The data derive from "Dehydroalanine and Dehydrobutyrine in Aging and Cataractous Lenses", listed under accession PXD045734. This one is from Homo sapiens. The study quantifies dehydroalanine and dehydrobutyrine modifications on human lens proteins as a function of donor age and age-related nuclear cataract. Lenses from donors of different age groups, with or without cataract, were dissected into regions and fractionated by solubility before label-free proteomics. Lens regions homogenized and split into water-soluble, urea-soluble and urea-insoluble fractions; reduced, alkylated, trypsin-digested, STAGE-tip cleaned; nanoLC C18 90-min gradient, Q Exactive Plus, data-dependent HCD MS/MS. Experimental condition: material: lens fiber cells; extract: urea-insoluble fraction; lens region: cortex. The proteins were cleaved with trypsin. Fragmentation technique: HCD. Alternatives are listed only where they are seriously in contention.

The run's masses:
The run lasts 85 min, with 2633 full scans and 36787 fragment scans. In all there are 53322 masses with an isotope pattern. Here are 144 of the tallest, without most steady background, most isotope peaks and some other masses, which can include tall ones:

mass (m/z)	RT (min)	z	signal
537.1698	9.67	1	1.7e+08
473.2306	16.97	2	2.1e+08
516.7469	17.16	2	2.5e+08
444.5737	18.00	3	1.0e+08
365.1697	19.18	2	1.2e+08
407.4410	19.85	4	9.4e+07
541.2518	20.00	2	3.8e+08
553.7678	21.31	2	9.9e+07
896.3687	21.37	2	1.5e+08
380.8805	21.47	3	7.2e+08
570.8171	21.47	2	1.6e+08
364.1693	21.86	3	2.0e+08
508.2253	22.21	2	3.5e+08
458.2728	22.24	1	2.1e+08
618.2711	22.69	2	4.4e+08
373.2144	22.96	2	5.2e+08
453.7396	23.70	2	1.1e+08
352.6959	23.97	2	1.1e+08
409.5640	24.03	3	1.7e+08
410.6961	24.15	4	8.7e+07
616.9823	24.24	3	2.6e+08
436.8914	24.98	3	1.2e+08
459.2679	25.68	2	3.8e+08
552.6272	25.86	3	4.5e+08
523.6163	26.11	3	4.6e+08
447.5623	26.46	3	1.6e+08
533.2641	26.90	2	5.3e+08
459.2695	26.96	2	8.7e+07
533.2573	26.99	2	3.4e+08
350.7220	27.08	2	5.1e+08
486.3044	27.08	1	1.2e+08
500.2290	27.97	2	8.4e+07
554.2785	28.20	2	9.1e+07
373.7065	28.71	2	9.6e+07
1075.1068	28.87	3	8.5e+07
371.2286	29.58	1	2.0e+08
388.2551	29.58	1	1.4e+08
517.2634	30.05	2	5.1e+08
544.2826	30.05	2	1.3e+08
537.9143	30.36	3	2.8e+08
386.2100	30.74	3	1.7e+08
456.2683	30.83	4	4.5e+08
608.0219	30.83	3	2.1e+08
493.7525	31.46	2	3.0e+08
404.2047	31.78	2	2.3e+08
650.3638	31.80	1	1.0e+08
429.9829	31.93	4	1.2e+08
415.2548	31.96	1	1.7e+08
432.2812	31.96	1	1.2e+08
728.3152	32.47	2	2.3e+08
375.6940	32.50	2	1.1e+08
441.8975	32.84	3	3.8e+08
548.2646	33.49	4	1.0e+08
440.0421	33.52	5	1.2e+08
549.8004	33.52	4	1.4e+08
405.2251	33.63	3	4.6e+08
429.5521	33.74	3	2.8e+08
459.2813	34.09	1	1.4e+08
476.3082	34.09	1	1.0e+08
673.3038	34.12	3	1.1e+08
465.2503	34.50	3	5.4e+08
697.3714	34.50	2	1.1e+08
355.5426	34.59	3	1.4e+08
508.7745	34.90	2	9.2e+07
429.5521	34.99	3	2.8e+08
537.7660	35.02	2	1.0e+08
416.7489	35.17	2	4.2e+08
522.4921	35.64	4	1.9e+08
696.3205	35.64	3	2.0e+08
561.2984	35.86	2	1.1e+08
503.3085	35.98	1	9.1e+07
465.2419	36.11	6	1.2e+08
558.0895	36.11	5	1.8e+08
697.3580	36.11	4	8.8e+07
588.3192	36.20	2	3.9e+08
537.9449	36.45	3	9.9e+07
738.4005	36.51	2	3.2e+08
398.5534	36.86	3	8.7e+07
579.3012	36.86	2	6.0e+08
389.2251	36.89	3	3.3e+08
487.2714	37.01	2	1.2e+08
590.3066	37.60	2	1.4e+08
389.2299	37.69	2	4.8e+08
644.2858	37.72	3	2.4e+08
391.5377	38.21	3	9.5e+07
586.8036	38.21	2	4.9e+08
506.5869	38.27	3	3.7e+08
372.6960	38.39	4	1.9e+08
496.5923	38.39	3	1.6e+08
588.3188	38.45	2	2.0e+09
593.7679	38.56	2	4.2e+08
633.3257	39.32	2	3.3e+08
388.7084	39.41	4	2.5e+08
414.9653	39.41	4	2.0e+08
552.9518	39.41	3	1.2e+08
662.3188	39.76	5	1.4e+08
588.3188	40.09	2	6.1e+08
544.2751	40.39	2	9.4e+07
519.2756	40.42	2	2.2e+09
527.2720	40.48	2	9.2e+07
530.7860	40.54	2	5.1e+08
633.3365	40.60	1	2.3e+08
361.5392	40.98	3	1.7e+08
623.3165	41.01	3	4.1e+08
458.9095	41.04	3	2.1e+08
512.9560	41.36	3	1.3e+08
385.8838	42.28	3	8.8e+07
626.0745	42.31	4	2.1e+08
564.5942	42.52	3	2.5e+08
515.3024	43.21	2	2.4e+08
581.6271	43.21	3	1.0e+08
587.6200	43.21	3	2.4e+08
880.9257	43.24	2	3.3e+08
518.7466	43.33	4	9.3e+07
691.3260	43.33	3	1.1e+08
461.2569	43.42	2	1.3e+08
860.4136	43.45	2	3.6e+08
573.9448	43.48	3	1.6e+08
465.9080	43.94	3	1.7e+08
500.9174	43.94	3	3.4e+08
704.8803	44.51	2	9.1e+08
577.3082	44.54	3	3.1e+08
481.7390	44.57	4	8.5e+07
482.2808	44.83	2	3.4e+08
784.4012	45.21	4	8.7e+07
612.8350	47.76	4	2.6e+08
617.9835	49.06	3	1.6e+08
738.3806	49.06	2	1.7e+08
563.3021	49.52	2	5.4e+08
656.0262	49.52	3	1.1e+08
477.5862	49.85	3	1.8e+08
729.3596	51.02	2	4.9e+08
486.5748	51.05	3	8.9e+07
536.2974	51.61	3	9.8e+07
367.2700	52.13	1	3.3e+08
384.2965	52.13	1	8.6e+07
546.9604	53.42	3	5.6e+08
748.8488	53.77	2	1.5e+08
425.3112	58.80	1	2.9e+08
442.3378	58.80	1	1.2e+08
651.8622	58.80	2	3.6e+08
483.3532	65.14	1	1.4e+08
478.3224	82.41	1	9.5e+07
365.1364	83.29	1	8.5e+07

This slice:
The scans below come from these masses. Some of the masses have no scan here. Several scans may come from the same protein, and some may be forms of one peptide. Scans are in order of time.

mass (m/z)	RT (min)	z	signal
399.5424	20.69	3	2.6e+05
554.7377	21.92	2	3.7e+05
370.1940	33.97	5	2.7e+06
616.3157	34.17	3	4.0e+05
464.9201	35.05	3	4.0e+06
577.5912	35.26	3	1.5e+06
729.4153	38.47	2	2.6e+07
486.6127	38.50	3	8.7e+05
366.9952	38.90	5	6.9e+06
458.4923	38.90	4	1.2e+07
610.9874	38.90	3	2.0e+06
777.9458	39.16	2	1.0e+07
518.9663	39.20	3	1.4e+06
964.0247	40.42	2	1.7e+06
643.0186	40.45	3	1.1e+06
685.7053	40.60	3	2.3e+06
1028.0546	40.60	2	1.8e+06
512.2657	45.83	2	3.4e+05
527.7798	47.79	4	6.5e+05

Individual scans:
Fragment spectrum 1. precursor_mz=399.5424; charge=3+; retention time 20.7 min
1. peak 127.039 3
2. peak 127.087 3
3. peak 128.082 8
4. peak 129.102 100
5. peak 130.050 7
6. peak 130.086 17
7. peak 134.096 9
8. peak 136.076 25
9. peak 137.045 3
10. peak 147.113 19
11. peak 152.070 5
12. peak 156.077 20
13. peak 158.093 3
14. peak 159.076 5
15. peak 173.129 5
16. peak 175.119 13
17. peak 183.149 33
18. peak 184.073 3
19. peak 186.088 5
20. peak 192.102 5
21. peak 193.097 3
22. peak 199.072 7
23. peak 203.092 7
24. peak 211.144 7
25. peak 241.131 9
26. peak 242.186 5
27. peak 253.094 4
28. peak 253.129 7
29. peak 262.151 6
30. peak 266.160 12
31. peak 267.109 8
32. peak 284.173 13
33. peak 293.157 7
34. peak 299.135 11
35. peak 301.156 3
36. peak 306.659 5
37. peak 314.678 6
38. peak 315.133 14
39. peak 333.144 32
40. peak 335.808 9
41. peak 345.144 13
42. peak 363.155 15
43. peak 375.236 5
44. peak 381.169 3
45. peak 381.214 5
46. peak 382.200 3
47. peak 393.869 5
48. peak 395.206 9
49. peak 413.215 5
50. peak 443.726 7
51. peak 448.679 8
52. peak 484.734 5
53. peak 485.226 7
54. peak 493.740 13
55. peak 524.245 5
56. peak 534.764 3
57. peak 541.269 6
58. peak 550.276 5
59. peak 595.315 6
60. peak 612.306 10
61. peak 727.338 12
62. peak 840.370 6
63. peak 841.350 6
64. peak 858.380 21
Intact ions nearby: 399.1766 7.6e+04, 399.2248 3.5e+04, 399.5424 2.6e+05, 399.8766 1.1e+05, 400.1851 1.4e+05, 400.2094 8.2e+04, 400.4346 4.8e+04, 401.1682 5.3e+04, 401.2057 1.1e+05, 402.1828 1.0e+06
Best match: PIKMDAQEHK (near certain, 99%)
Protein: Beta-crystallin B1 (CRYBB1, P53674)
Peak identities: y1-H2O at 129.102, a2 at 183.149, y7 at 858.380, y1 at 147.113, y1-NH3 at 130.086, y8++ at 493.740, y2 at 284.173, y2-H2O at 266.160, y6 at 727.338, y5 at 612.306, y3-H2O at 395.206, b5++ at 293.157, b2 at 211.144, y8-NH3++ at 485.226, y7-H2O at 840.370, y7-NH3 at 841.350, y4 at 541.269, y5++ at 306.659, y9++ at 550.276, y8-H2O++ at 484.734, y3 at 413.215, precursor-NH3+++ at 393.869, y4-NH3 at 524.245

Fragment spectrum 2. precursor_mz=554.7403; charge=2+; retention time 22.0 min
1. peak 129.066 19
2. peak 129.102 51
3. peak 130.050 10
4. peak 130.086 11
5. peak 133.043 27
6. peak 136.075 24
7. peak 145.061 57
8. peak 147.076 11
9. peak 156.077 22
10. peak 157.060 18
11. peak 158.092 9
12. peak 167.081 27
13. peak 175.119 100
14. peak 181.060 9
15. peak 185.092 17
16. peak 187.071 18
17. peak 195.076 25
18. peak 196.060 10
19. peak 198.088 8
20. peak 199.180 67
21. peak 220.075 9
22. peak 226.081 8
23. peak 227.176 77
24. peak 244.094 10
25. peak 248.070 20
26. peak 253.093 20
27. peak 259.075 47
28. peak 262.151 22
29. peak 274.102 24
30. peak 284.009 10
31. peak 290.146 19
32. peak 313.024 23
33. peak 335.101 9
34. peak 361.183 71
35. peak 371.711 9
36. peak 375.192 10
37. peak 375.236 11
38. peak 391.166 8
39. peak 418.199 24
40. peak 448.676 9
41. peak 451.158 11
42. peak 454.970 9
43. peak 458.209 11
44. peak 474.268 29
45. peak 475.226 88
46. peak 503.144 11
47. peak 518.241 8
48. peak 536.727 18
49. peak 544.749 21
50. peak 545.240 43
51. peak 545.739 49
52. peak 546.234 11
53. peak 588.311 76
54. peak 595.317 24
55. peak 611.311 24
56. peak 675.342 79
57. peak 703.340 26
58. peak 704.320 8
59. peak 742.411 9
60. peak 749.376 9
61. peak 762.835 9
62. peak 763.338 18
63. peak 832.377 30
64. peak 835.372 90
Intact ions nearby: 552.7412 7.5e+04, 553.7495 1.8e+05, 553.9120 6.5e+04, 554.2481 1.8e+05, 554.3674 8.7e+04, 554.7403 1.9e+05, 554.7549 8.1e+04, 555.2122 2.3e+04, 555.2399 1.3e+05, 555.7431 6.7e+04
Best match: SGEC[Carbamidomethyl]SNLADR (near certain, 99%)
Protein: Beta-crystallin B1 (CRYBB1, P53674)
Peak identities: y1 at 175.119, y7 at 835.372, y6 at 675.342, y5 at 588.311, y3 at 361.183, b2 at 145.061, y4 at 474.268, imm(C(cam)) at 133.043, b3 at 274.102, y2 at 290.146, y1-NH3 at 158.092

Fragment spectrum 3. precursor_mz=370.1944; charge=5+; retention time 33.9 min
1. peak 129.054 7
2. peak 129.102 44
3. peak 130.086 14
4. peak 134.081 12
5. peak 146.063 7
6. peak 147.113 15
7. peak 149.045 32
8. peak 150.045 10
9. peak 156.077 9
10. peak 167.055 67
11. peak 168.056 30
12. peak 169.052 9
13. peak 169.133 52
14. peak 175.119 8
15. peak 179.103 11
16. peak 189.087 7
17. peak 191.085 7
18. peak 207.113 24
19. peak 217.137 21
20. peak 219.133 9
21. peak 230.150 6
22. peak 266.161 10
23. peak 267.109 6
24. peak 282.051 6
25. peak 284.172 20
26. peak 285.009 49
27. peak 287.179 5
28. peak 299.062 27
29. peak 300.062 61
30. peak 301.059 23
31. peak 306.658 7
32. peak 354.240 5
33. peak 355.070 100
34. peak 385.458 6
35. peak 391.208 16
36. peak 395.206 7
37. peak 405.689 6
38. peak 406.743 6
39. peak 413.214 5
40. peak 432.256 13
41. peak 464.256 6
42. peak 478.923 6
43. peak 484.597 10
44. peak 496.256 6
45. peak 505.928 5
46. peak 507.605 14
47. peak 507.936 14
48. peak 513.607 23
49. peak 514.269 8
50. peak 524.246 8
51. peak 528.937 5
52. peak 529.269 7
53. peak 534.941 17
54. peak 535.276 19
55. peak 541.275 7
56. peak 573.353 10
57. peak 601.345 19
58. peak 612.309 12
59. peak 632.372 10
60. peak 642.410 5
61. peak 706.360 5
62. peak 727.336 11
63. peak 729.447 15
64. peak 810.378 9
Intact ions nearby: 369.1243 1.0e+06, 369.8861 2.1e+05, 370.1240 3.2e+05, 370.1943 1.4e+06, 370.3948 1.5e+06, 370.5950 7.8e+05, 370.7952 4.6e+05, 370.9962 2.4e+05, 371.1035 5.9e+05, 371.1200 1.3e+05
Against scan 1, the neutral mass is about 650.33 Da heavier. Shared peaks include that scan's y1, y2, y3, y4, y5, y5++ and y6.
Best match: LMSFRPIKM[Oxidation]DAQEHK (likely, 80%) / LM[Oxidation]SFRPIKMDAQEHK (long shot, 15%)
These differ only in where the modification sits.
Protein: Beta-crystallin B1 (CRYBB1, P53674)
Peak identities for the first candidate: y1-H2O at 129.102, y3++ at 207.113, a2 at 217.137, y2 at 284.172, y13+++ isotope at 535.276, y13+++ at 534.941, y1 at 147.113, y1-NH3 at 130.086, y5 at 612.309, y6 at 727.336, y2-H2O at 266.161, y7-CH4SO at 810.378, y4-NH3 at 524.246, y4 at 541.275, y3-H2O at 395.206, y5++ at 306.658, y3 at 413.214, y12+++ at 505.928

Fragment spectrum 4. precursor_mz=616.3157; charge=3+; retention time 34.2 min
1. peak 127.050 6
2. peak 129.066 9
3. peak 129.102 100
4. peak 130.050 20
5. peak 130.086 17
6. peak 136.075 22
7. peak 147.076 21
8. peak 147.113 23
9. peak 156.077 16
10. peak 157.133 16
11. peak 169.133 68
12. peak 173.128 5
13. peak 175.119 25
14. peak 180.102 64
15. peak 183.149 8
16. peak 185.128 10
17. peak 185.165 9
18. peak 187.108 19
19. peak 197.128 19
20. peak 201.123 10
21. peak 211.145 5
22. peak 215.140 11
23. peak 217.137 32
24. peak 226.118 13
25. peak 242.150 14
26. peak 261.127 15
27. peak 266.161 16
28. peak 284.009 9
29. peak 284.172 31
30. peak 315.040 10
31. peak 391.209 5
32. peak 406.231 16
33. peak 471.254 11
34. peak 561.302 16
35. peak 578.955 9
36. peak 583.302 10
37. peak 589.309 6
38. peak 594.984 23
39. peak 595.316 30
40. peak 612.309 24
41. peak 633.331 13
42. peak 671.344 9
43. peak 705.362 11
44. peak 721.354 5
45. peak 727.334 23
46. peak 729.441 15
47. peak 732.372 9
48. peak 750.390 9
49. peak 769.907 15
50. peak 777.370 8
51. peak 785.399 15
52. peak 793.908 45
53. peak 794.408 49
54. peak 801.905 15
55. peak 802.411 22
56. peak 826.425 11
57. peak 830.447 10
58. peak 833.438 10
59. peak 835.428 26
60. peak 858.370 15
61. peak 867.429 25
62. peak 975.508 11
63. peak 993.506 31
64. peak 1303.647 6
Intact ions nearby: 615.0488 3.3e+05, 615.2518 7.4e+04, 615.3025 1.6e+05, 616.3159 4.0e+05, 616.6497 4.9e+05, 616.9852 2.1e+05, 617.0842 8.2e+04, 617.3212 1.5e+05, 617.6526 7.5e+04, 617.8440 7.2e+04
Relative to scan 1, the neutral mass is about 650.32 Da heavier. Recurring here: that scan's y1, y2, y5, y6 and y7.
Best match: LM[Oxidation]SFRPIKMDAQEHK (near certain, 99%)
Protein: Beta-crystallin B1 (CRYBB1, P53674)
Peak identities: y1-H2O at 129.102, y13++ isotope at 794.408, y13++ at 793.908, y2 at 284.172, precursor-CH4SO+++ isotope at 595.316, y14-CH4SO++ at 835.428, y14++ at 867.429, y5 at 612.309, precursor-CH4SO+++ at 594.984, y6 at 727.334, y1 at 147.113, b2-CH4SO at 197.128, y1-NH3 at 130.086, y2-H2O at 266.161, y7 at 858.370, y13-NH3++ at 785.399, b2 at 261.127, y12++ at 750.390, int SFR at 391.209

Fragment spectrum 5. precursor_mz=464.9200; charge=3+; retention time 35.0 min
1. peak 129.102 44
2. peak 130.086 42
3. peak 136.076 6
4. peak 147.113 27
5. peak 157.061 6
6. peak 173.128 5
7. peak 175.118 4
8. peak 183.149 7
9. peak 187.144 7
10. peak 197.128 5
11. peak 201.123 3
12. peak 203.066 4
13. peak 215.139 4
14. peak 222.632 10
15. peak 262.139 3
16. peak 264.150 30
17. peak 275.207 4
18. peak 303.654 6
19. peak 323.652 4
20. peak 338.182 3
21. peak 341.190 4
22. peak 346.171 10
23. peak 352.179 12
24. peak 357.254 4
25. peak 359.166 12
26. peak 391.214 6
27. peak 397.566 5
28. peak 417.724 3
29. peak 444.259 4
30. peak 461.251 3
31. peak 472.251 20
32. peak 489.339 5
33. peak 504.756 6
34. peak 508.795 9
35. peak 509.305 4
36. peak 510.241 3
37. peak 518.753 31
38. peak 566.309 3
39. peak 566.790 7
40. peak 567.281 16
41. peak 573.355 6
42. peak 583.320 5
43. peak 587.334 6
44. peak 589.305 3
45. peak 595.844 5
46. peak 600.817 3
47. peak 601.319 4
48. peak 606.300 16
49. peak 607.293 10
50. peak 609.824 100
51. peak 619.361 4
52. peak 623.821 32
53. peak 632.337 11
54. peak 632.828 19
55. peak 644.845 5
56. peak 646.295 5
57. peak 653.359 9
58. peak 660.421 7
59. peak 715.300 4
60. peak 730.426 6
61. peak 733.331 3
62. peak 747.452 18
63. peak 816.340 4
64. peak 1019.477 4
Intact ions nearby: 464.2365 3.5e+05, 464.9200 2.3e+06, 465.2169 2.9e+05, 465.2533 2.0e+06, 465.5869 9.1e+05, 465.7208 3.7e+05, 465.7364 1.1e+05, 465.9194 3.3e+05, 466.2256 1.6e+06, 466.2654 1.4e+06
Best match: no confident match

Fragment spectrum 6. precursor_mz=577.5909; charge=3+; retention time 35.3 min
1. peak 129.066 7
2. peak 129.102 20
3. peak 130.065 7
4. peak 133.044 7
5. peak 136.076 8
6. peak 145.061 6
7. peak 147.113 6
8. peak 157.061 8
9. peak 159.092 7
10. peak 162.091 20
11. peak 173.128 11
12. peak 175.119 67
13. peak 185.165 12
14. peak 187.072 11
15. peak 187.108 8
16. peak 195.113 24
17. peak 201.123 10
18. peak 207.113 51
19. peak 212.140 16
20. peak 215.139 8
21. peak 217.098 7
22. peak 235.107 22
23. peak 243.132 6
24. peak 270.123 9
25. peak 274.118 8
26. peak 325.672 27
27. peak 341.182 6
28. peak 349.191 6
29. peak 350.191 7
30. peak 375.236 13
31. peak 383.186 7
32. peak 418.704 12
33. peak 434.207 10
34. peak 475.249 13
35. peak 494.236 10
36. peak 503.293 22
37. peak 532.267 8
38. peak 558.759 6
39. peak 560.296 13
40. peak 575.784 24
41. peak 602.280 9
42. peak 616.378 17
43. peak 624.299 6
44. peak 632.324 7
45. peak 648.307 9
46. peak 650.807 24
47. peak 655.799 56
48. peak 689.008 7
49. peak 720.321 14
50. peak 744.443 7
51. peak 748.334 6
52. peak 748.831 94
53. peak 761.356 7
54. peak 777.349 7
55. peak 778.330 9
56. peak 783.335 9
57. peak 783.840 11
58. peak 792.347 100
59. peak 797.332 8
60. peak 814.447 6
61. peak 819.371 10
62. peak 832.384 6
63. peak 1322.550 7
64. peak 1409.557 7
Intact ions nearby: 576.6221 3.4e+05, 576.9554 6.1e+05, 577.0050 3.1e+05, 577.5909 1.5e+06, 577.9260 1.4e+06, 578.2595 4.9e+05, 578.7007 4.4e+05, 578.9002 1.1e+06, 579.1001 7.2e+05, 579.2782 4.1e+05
Best match: FSGEC[Carbamidomethyl]SNLADRGFDR (near certain, 99%)
Protein: Beta-crystallin B1 (CRYBB1, P53674)
Peak identities: y14++ at 792.347, y13++ at 748.831, y1 at 175.119, y11++ at 655.799, a2 at 207.113, y5++ at 325.672, y10++ at 575.784, b2 at 235.107, y12++ at 720.321, y8++ at 475.249, y7++ at 418.704, int GE at 187.072, y14-NH3++ at 783.840, y7-NH3 at 819.371, y4 at 494.236, y14-H2O++ at 783.335, b3-H2O at 274.118, y9++ at 532.267, b2-H2O at 217.098, imm(C(cam)) at 133.044, y6++ at 383.186, y5-H2O at 632.324, y6-NH3 at 748.334, int SG at 145.061

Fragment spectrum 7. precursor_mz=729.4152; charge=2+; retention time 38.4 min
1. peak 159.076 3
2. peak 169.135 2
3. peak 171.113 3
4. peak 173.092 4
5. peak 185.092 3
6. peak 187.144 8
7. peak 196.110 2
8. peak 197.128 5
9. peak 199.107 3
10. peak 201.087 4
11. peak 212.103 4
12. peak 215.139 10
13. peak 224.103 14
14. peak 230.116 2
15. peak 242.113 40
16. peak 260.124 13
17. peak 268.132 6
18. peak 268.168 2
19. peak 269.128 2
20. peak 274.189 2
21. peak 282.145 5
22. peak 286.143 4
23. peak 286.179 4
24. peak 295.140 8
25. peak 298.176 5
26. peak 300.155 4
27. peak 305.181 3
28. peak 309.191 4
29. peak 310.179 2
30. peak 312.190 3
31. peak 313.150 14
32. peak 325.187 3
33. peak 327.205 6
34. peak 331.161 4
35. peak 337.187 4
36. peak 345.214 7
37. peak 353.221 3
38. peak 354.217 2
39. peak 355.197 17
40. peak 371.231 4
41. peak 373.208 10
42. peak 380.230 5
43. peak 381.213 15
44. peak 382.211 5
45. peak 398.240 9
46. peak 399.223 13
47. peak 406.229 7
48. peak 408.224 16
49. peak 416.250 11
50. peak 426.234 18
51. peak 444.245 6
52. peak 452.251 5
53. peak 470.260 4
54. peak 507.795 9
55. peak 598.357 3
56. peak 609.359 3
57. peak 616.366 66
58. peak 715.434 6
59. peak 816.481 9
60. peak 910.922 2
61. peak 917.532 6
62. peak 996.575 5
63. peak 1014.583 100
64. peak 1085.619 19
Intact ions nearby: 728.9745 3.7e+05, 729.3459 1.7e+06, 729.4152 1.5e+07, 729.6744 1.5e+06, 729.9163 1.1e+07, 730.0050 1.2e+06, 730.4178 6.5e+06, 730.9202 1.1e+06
Best match: GTTLAPTTVPITSAK (near certain, 99%)
Protein: Beta-crystallin B1 (CRYBB1, P53674)
Peak identities: y10 at 1014.583, y6 at 616.366, b3-H2O at 242.113, y11 at 1085.619, b5-H2O at 426.234, b4-H2O at 355.197, int PTTV at 399.223, b3 at 260.124, a5 at 416.250, b4 at 373.208, int TL at 215.139, y10++ at 507.795, y8 at 816.481, int TL-CO at 187.144, y4 at 406.229, a4 at 345.214, y7 at 715.434, b5 at 444.245, y9 at 917.532, int PTT-H2O at 282.145, y10-H2O at 996.575, int TVP at 298.176, int VP at 197.128, int PITSA at 470.260, int PTT at 300.155, int PT at 199.107, int PT-CO at 171.113, y3 at 305.181, y6-H2O at 598.357, int PTTVPI at 609.359, b2 at 159.076, int PIT at 312.190

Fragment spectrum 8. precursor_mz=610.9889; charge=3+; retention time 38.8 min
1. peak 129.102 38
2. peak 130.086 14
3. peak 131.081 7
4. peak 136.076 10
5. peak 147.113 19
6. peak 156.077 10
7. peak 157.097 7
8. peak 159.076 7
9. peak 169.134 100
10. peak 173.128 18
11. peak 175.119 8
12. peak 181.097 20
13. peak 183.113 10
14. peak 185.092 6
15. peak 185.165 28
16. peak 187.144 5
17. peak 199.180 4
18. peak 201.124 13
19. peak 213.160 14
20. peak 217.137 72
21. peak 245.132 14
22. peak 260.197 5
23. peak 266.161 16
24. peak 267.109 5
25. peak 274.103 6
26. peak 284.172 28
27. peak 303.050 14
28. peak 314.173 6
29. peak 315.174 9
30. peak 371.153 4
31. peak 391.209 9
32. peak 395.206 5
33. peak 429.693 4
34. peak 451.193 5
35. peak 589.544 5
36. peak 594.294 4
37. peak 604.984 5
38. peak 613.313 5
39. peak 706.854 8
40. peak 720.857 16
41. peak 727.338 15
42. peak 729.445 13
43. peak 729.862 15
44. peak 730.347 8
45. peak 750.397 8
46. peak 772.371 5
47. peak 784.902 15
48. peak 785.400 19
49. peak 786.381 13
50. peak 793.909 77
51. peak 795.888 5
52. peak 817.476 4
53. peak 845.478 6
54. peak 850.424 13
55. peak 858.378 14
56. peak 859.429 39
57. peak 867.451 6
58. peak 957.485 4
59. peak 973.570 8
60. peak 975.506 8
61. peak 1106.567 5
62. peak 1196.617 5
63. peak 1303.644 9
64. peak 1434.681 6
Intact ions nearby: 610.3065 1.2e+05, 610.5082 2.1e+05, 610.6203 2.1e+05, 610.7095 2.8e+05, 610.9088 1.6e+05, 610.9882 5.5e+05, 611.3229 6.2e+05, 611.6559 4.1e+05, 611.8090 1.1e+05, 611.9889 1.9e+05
Compared with scan 4, the neutral mass is about 15.98 Da lighter. The peaks in common include scan 4's y1, y2, y6, y7, y12++ and y13++. Shifted by that mass, divided by the ion's charge: scan 4's y14++ to 859.429.
Best match: LMSFRPIKMDAQEHK (near certain, 99%)
Protein: Beta-crystallin B1 (CRYBB1, P53674)
Peak identities: y13++ at 793.909, a2 at 217.137, y14++ at 859.429, y1-H2O at 129.102, y2 at 284.172, y1 at 147.113, y13-NH3++ at 785.400, y2-H2O at 266.161, y6 at 727.338, y13-H2O++ at 784.902, b2 at 245.132, y1-NH3 at 130.086, y7 at 858.378, y14-H2O++ at 850.424, int SFR at 391.209, b8 at 973.570, y12++ at 750.397, b7 at 845.478, int EH at 267.109, y10 at 1196.617, y3-H2O at 395.206, precursor-H2O+++ at 604.984, a7 at 817.476, y7++ at 429.693, y5-H2O at 594.294

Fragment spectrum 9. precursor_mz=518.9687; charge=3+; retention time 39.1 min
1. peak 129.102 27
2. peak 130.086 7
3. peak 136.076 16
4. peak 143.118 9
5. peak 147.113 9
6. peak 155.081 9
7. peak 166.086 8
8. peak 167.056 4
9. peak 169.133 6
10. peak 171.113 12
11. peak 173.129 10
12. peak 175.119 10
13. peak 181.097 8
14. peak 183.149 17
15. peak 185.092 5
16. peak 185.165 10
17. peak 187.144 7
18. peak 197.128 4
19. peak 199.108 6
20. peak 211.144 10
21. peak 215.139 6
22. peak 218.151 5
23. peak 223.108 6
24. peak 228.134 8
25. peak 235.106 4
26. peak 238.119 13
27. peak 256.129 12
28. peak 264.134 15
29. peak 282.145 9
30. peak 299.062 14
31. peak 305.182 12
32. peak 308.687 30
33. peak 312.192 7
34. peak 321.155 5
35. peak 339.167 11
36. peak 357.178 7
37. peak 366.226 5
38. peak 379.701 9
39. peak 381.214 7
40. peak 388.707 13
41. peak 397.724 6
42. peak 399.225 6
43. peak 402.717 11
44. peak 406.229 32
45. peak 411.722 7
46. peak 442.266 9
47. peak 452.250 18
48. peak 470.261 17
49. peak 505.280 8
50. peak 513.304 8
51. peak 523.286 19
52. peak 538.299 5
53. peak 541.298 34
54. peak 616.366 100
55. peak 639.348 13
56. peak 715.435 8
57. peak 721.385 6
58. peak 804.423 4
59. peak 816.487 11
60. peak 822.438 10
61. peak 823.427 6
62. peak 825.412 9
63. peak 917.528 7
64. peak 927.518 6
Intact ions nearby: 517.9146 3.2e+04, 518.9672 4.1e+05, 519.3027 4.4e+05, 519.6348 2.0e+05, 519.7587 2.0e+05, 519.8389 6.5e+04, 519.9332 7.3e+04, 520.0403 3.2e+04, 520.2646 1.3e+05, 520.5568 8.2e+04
Against scan 7, this peptide measures about 97.07 Da heavier. Recurring here: that scan's y3, y4, y6, y7, y8 and y9.
Best match: PGTTLAPTTVPITSAK (near certain, 99%)
Protein: Beta-crystallin B1 (CRYBB1, P53674)
Peak identities: y6 at 616.366, b6 at 541.298, y4 at 406.229, y6++ at 308.687, y1-H2O at 129.102, b6-H2O at 523.286, b5-H2O at 452.250, int PI-CO at 183.149, b5 at 470.261, b3-H2O at 238.119, int PT-CO at 171.113, b3 at 256.129, y3 at 305.182, y8 at 816.487, b4-H2O at 339.167, int PI at 211.144, b9-H2O at 822.438, a5 at 442.266, y1 at 147.113, b2 at 155.081, a6 at 513.304, y7 at 715.435, int PT-H2O at 181.097, a3 at 228.134, int PIT at 312.192, b4 at 357.178, y9 at 917.528, y1-NH3 at 130.086, int TL-CO at 187.144, int TL at 215.139, int PTTV at 399.225, int PT at 199.108, int VP-CO at 169.133, b8-H2O at 721.385, y2 at 218.151, int VP at 197.128

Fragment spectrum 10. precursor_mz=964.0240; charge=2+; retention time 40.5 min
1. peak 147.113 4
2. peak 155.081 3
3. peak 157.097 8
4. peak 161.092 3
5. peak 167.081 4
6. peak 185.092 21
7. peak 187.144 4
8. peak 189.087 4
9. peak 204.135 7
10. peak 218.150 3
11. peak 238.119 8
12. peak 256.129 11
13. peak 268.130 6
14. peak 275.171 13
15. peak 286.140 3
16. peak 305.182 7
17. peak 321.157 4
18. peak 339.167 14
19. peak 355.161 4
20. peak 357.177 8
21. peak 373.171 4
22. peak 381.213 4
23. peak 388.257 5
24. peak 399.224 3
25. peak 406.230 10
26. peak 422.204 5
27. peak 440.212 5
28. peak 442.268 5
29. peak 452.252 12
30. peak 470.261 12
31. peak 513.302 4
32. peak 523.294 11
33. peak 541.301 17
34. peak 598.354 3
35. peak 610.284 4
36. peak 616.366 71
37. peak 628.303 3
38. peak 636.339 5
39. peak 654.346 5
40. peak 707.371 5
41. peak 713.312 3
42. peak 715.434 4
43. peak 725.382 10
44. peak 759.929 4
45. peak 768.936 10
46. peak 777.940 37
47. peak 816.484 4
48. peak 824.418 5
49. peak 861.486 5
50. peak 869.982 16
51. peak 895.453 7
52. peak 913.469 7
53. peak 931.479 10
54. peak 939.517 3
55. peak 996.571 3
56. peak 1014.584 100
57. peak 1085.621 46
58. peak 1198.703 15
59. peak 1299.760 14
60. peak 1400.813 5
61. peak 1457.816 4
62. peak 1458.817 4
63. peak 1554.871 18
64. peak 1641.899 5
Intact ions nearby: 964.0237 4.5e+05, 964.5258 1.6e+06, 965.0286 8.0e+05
Compared with scan 9, the neutral mass is about 372.15 Da heavier. Shared peaks include that scan's y1, y2, y3, y4, y6, y7 and y8. Shifted by that mass: scan 9's b6 to 913.469 (b10 here).
Best match: TSPSPGTTLAPTTVPITSAK (near certain, 99%)
Protein: Beta-crystallin B1 (CRYBB1, P53674)
Peak identities: y10 at 1014.584, y6 at 616.366, y11 at 1085.621, y16++ at 777.940, int SP at 185.092, y16 at 1554.871, int PGTTLA at 541.301, y18++ at 869.982, y12 at 1198.703, int PSPG at 339.167, y13 at 1299.760, int PGTTL at 470.261, int PGT at 256.129, y4 at 406.230, y16-H2O++ at 768.936, int SP-CO at 157.097, int PGTT at 357.177, int PGT-H2O at 238.119, b10 at 913.469, y3 at 305.182, b10-H2O at 895.453, b3-H2O at 268.130, int PSPGT at 440.212, b9-H2O at 824.418, y17 at 1641.899, y7 at 715.434, y8 at 816.484, b2 at 189.087, y15 isotope at 1458.817, b4 at 373.171, b4-H2O at 355.161, b7-H2O at 610.284, int SP-H2O at 167.081, y15 at 1457.816, y1 at 147.113, a2 at 161.092, b3 at 286.140, int PTTV at 399.224, int PG at 155.081, y2 at 218.150, y6-H2O at 598.354, y10-H2O at 996.571

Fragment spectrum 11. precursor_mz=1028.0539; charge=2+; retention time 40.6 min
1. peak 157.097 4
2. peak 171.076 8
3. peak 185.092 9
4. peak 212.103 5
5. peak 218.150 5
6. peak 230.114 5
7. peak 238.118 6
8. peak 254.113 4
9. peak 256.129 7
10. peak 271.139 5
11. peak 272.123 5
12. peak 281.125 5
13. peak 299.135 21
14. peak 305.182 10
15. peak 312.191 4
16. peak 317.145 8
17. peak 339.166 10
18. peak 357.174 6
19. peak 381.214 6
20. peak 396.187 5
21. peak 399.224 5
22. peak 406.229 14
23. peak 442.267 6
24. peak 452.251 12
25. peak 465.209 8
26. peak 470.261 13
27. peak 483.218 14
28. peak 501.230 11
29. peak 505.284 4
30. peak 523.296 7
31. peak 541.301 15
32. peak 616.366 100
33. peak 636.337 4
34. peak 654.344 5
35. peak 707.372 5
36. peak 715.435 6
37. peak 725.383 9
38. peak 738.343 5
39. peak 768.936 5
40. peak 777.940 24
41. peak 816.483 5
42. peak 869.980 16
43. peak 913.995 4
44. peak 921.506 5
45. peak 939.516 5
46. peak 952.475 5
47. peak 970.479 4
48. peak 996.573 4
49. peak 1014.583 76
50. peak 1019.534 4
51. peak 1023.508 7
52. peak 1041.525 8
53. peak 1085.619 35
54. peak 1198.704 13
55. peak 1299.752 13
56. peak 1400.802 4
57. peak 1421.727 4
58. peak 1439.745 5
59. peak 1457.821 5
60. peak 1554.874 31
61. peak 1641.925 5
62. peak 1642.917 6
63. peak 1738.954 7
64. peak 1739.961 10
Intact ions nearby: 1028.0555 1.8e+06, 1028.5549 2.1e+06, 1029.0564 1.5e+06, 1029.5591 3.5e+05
Relative to scan 10, the neutral mass is about 128.06 Da heavier. Shared peaks include that scan's y10, y11, y12, y13, y15, y16, y16++ and y18++. Moved by the same mass: scan 10's b2 to 317.145 (b4 here), b4 to 501.230 (b6 here), b10 to 1041.525 (b12 here).
Best match: AGTSPSPGTTLAPTTVPITSAK (near certain, 99%)
Protein: Beta-crystallin B1 (CRYBB1, P53674)
Peak identities: y6 at 616.366, y10 at 1014.583, y11 at 1085.619, y16 at 1554.874, y16++ at 777.940, b4-H2O at 299.135, y18++ at 869.980, int PGTTLA at 541.301, b6-H2O at 483.218, y4 at 406.229, int PGTTL at 470.261, y13 at 1299.752, y12 at 1198.704, b6 at 501.230, y3 at 305.182, int PSPG at 339.166, y18 isotope at 1739.961, int SP at 185.092, b12 at 1041.525, b4 at 317.145, b12-H2O at 1023.508, int PGT at 256.129, y18 at 1738.954, int PGT-H2O at 238.118, int PGTT at 357.174, y7 at 715.435, b3-H2O at 212.103, int PTTV at 399.224, y15 at 1457.821, int SPS at 272.123, b3 at 230.114, y2 at 218.150, y8 at 816.483, b5-H2O at 396.187, y16-H2O++ at 768.936, b11-H2O at 952.475, b16 at 1439.745, b9-H2O at 738.343, int SPS-H2O at 254.113, b11 at 970.479, y14 at 1400.802, int SP-CO at 157.097, int PIT at 312.191, y10-H2O at 996.573, b16-H2O at 1421.727, precursor-NH3++ at 1019.534

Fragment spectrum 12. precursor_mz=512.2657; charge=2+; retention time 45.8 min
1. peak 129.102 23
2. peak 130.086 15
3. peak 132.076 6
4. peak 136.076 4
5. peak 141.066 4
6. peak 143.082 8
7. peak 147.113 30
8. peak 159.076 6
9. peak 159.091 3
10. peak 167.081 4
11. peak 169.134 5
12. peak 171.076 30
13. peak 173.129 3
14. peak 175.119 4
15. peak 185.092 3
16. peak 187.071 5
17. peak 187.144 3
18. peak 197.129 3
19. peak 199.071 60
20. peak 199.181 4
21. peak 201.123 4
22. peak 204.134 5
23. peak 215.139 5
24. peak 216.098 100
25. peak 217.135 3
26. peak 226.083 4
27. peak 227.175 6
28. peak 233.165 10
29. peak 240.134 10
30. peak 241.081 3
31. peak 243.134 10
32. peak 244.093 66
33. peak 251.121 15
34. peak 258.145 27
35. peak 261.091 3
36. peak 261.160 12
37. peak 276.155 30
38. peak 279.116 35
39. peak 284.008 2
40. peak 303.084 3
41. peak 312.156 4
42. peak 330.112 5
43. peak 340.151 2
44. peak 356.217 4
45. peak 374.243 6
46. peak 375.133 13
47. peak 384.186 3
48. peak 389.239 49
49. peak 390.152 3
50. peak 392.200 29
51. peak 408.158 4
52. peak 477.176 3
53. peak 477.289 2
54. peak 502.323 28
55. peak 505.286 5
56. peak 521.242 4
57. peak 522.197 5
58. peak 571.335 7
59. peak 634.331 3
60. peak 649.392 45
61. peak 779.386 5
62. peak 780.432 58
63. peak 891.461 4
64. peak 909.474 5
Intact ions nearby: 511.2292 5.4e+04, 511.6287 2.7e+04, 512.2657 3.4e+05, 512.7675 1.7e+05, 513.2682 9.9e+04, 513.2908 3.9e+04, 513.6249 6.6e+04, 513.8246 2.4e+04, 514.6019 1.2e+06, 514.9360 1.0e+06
Best match: [Carbamidomethyl]-GEMFILEK (very likely, 85%) / something else (long shot, 15%)
Protein: Beta-crystallin B1 (CRYBB1, P53674)
Peak identities: a2 at 216.098, b2 at 244.093, y6 at 780.432, y3 at 389.239, y5 at 649.392, int MF at 279.116, y1 at 147.113, y2 at 276.155, int MFI at 392.200, y4 at 502.323, y2-H2O at 258.145, y1-H2O at 129.102, int MF-CO at 251.121, y1-NH3 at 130.086, b3 at 375.133, int FI at 261.160, int FI-CO at 233.165, int LE at 243.134, int FIL at 374.243, int IL at 227.175, int LE-CO at 215.139, y7 at 909.474, int MFIL at 505.286, b4 at 522.197, y7-H2O at 891.461, int EMFI at 521.242, int IL-CO at 199.181, int ILE at 356.217, b2-H2O at 226.083, int EMF at 408.158, int EM at 261.091

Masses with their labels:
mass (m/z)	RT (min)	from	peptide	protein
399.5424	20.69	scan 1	PIKMDAQEHK	CRYBB1
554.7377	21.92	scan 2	SGEC[Carbamidomethyl]SNLADR	CRYBB1
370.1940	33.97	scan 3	LMSFRPIKM[Oxidation]DAQEHK (site uncertain)	CRYBB1
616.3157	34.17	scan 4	LM[Oxidation]SFRPIKMDAQEHK	CRYBB1
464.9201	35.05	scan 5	unlabelled	-
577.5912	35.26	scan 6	FSGEC[Carbamidomethyl]SNLADRGFDR	CRYBB1
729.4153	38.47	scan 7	GTTLAPTTVPITSAK	CRYBB1
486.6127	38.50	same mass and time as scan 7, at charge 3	GTTLAPTTVPITSAK	CRYBB1
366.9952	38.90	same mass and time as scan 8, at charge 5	LMSFRPIKMDAQEHK	CRYBB1
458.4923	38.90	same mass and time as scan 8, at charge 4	LMSFRPIKMDAQEHK	CRYBB1
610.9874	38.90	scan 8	LMSFRPIKMDAQEHK	CRYBB1
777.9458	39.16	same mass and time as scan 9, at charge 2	PGTTLAPTTVPITSAK	CRYBB1
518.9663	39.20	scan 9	PGTTLAPTTVPITSAK	CRYBB1
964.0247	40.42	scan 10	TSPSPGTTLAPTTVPITSAK	CRYBB1
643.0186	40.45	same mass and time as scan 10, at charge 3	TSPSPGTTLAPTTVPITSAK	CRYBB1
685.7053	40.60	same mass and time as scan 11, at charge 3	AGTSPSPGTTLAPTTVPITSAK	CRYBB1
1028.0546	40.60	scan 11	AGTSPSPGTTLAPTTVPITSAK	CRYBB1
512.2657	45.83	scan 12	[Carbamidomethyl]-GEMFILEK	CRYBB1
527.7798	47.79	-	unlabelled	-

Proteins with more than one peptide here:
- Scans 1, 2, 3, 4, 6, 7, 8, 9, 10, 11 and 12: 9 peptides of Beta-crystallin B1 (CRYBB1, P53674). These scans cover residues 29-50, 76-90, 111-118 and 136-150 of its 252 residues.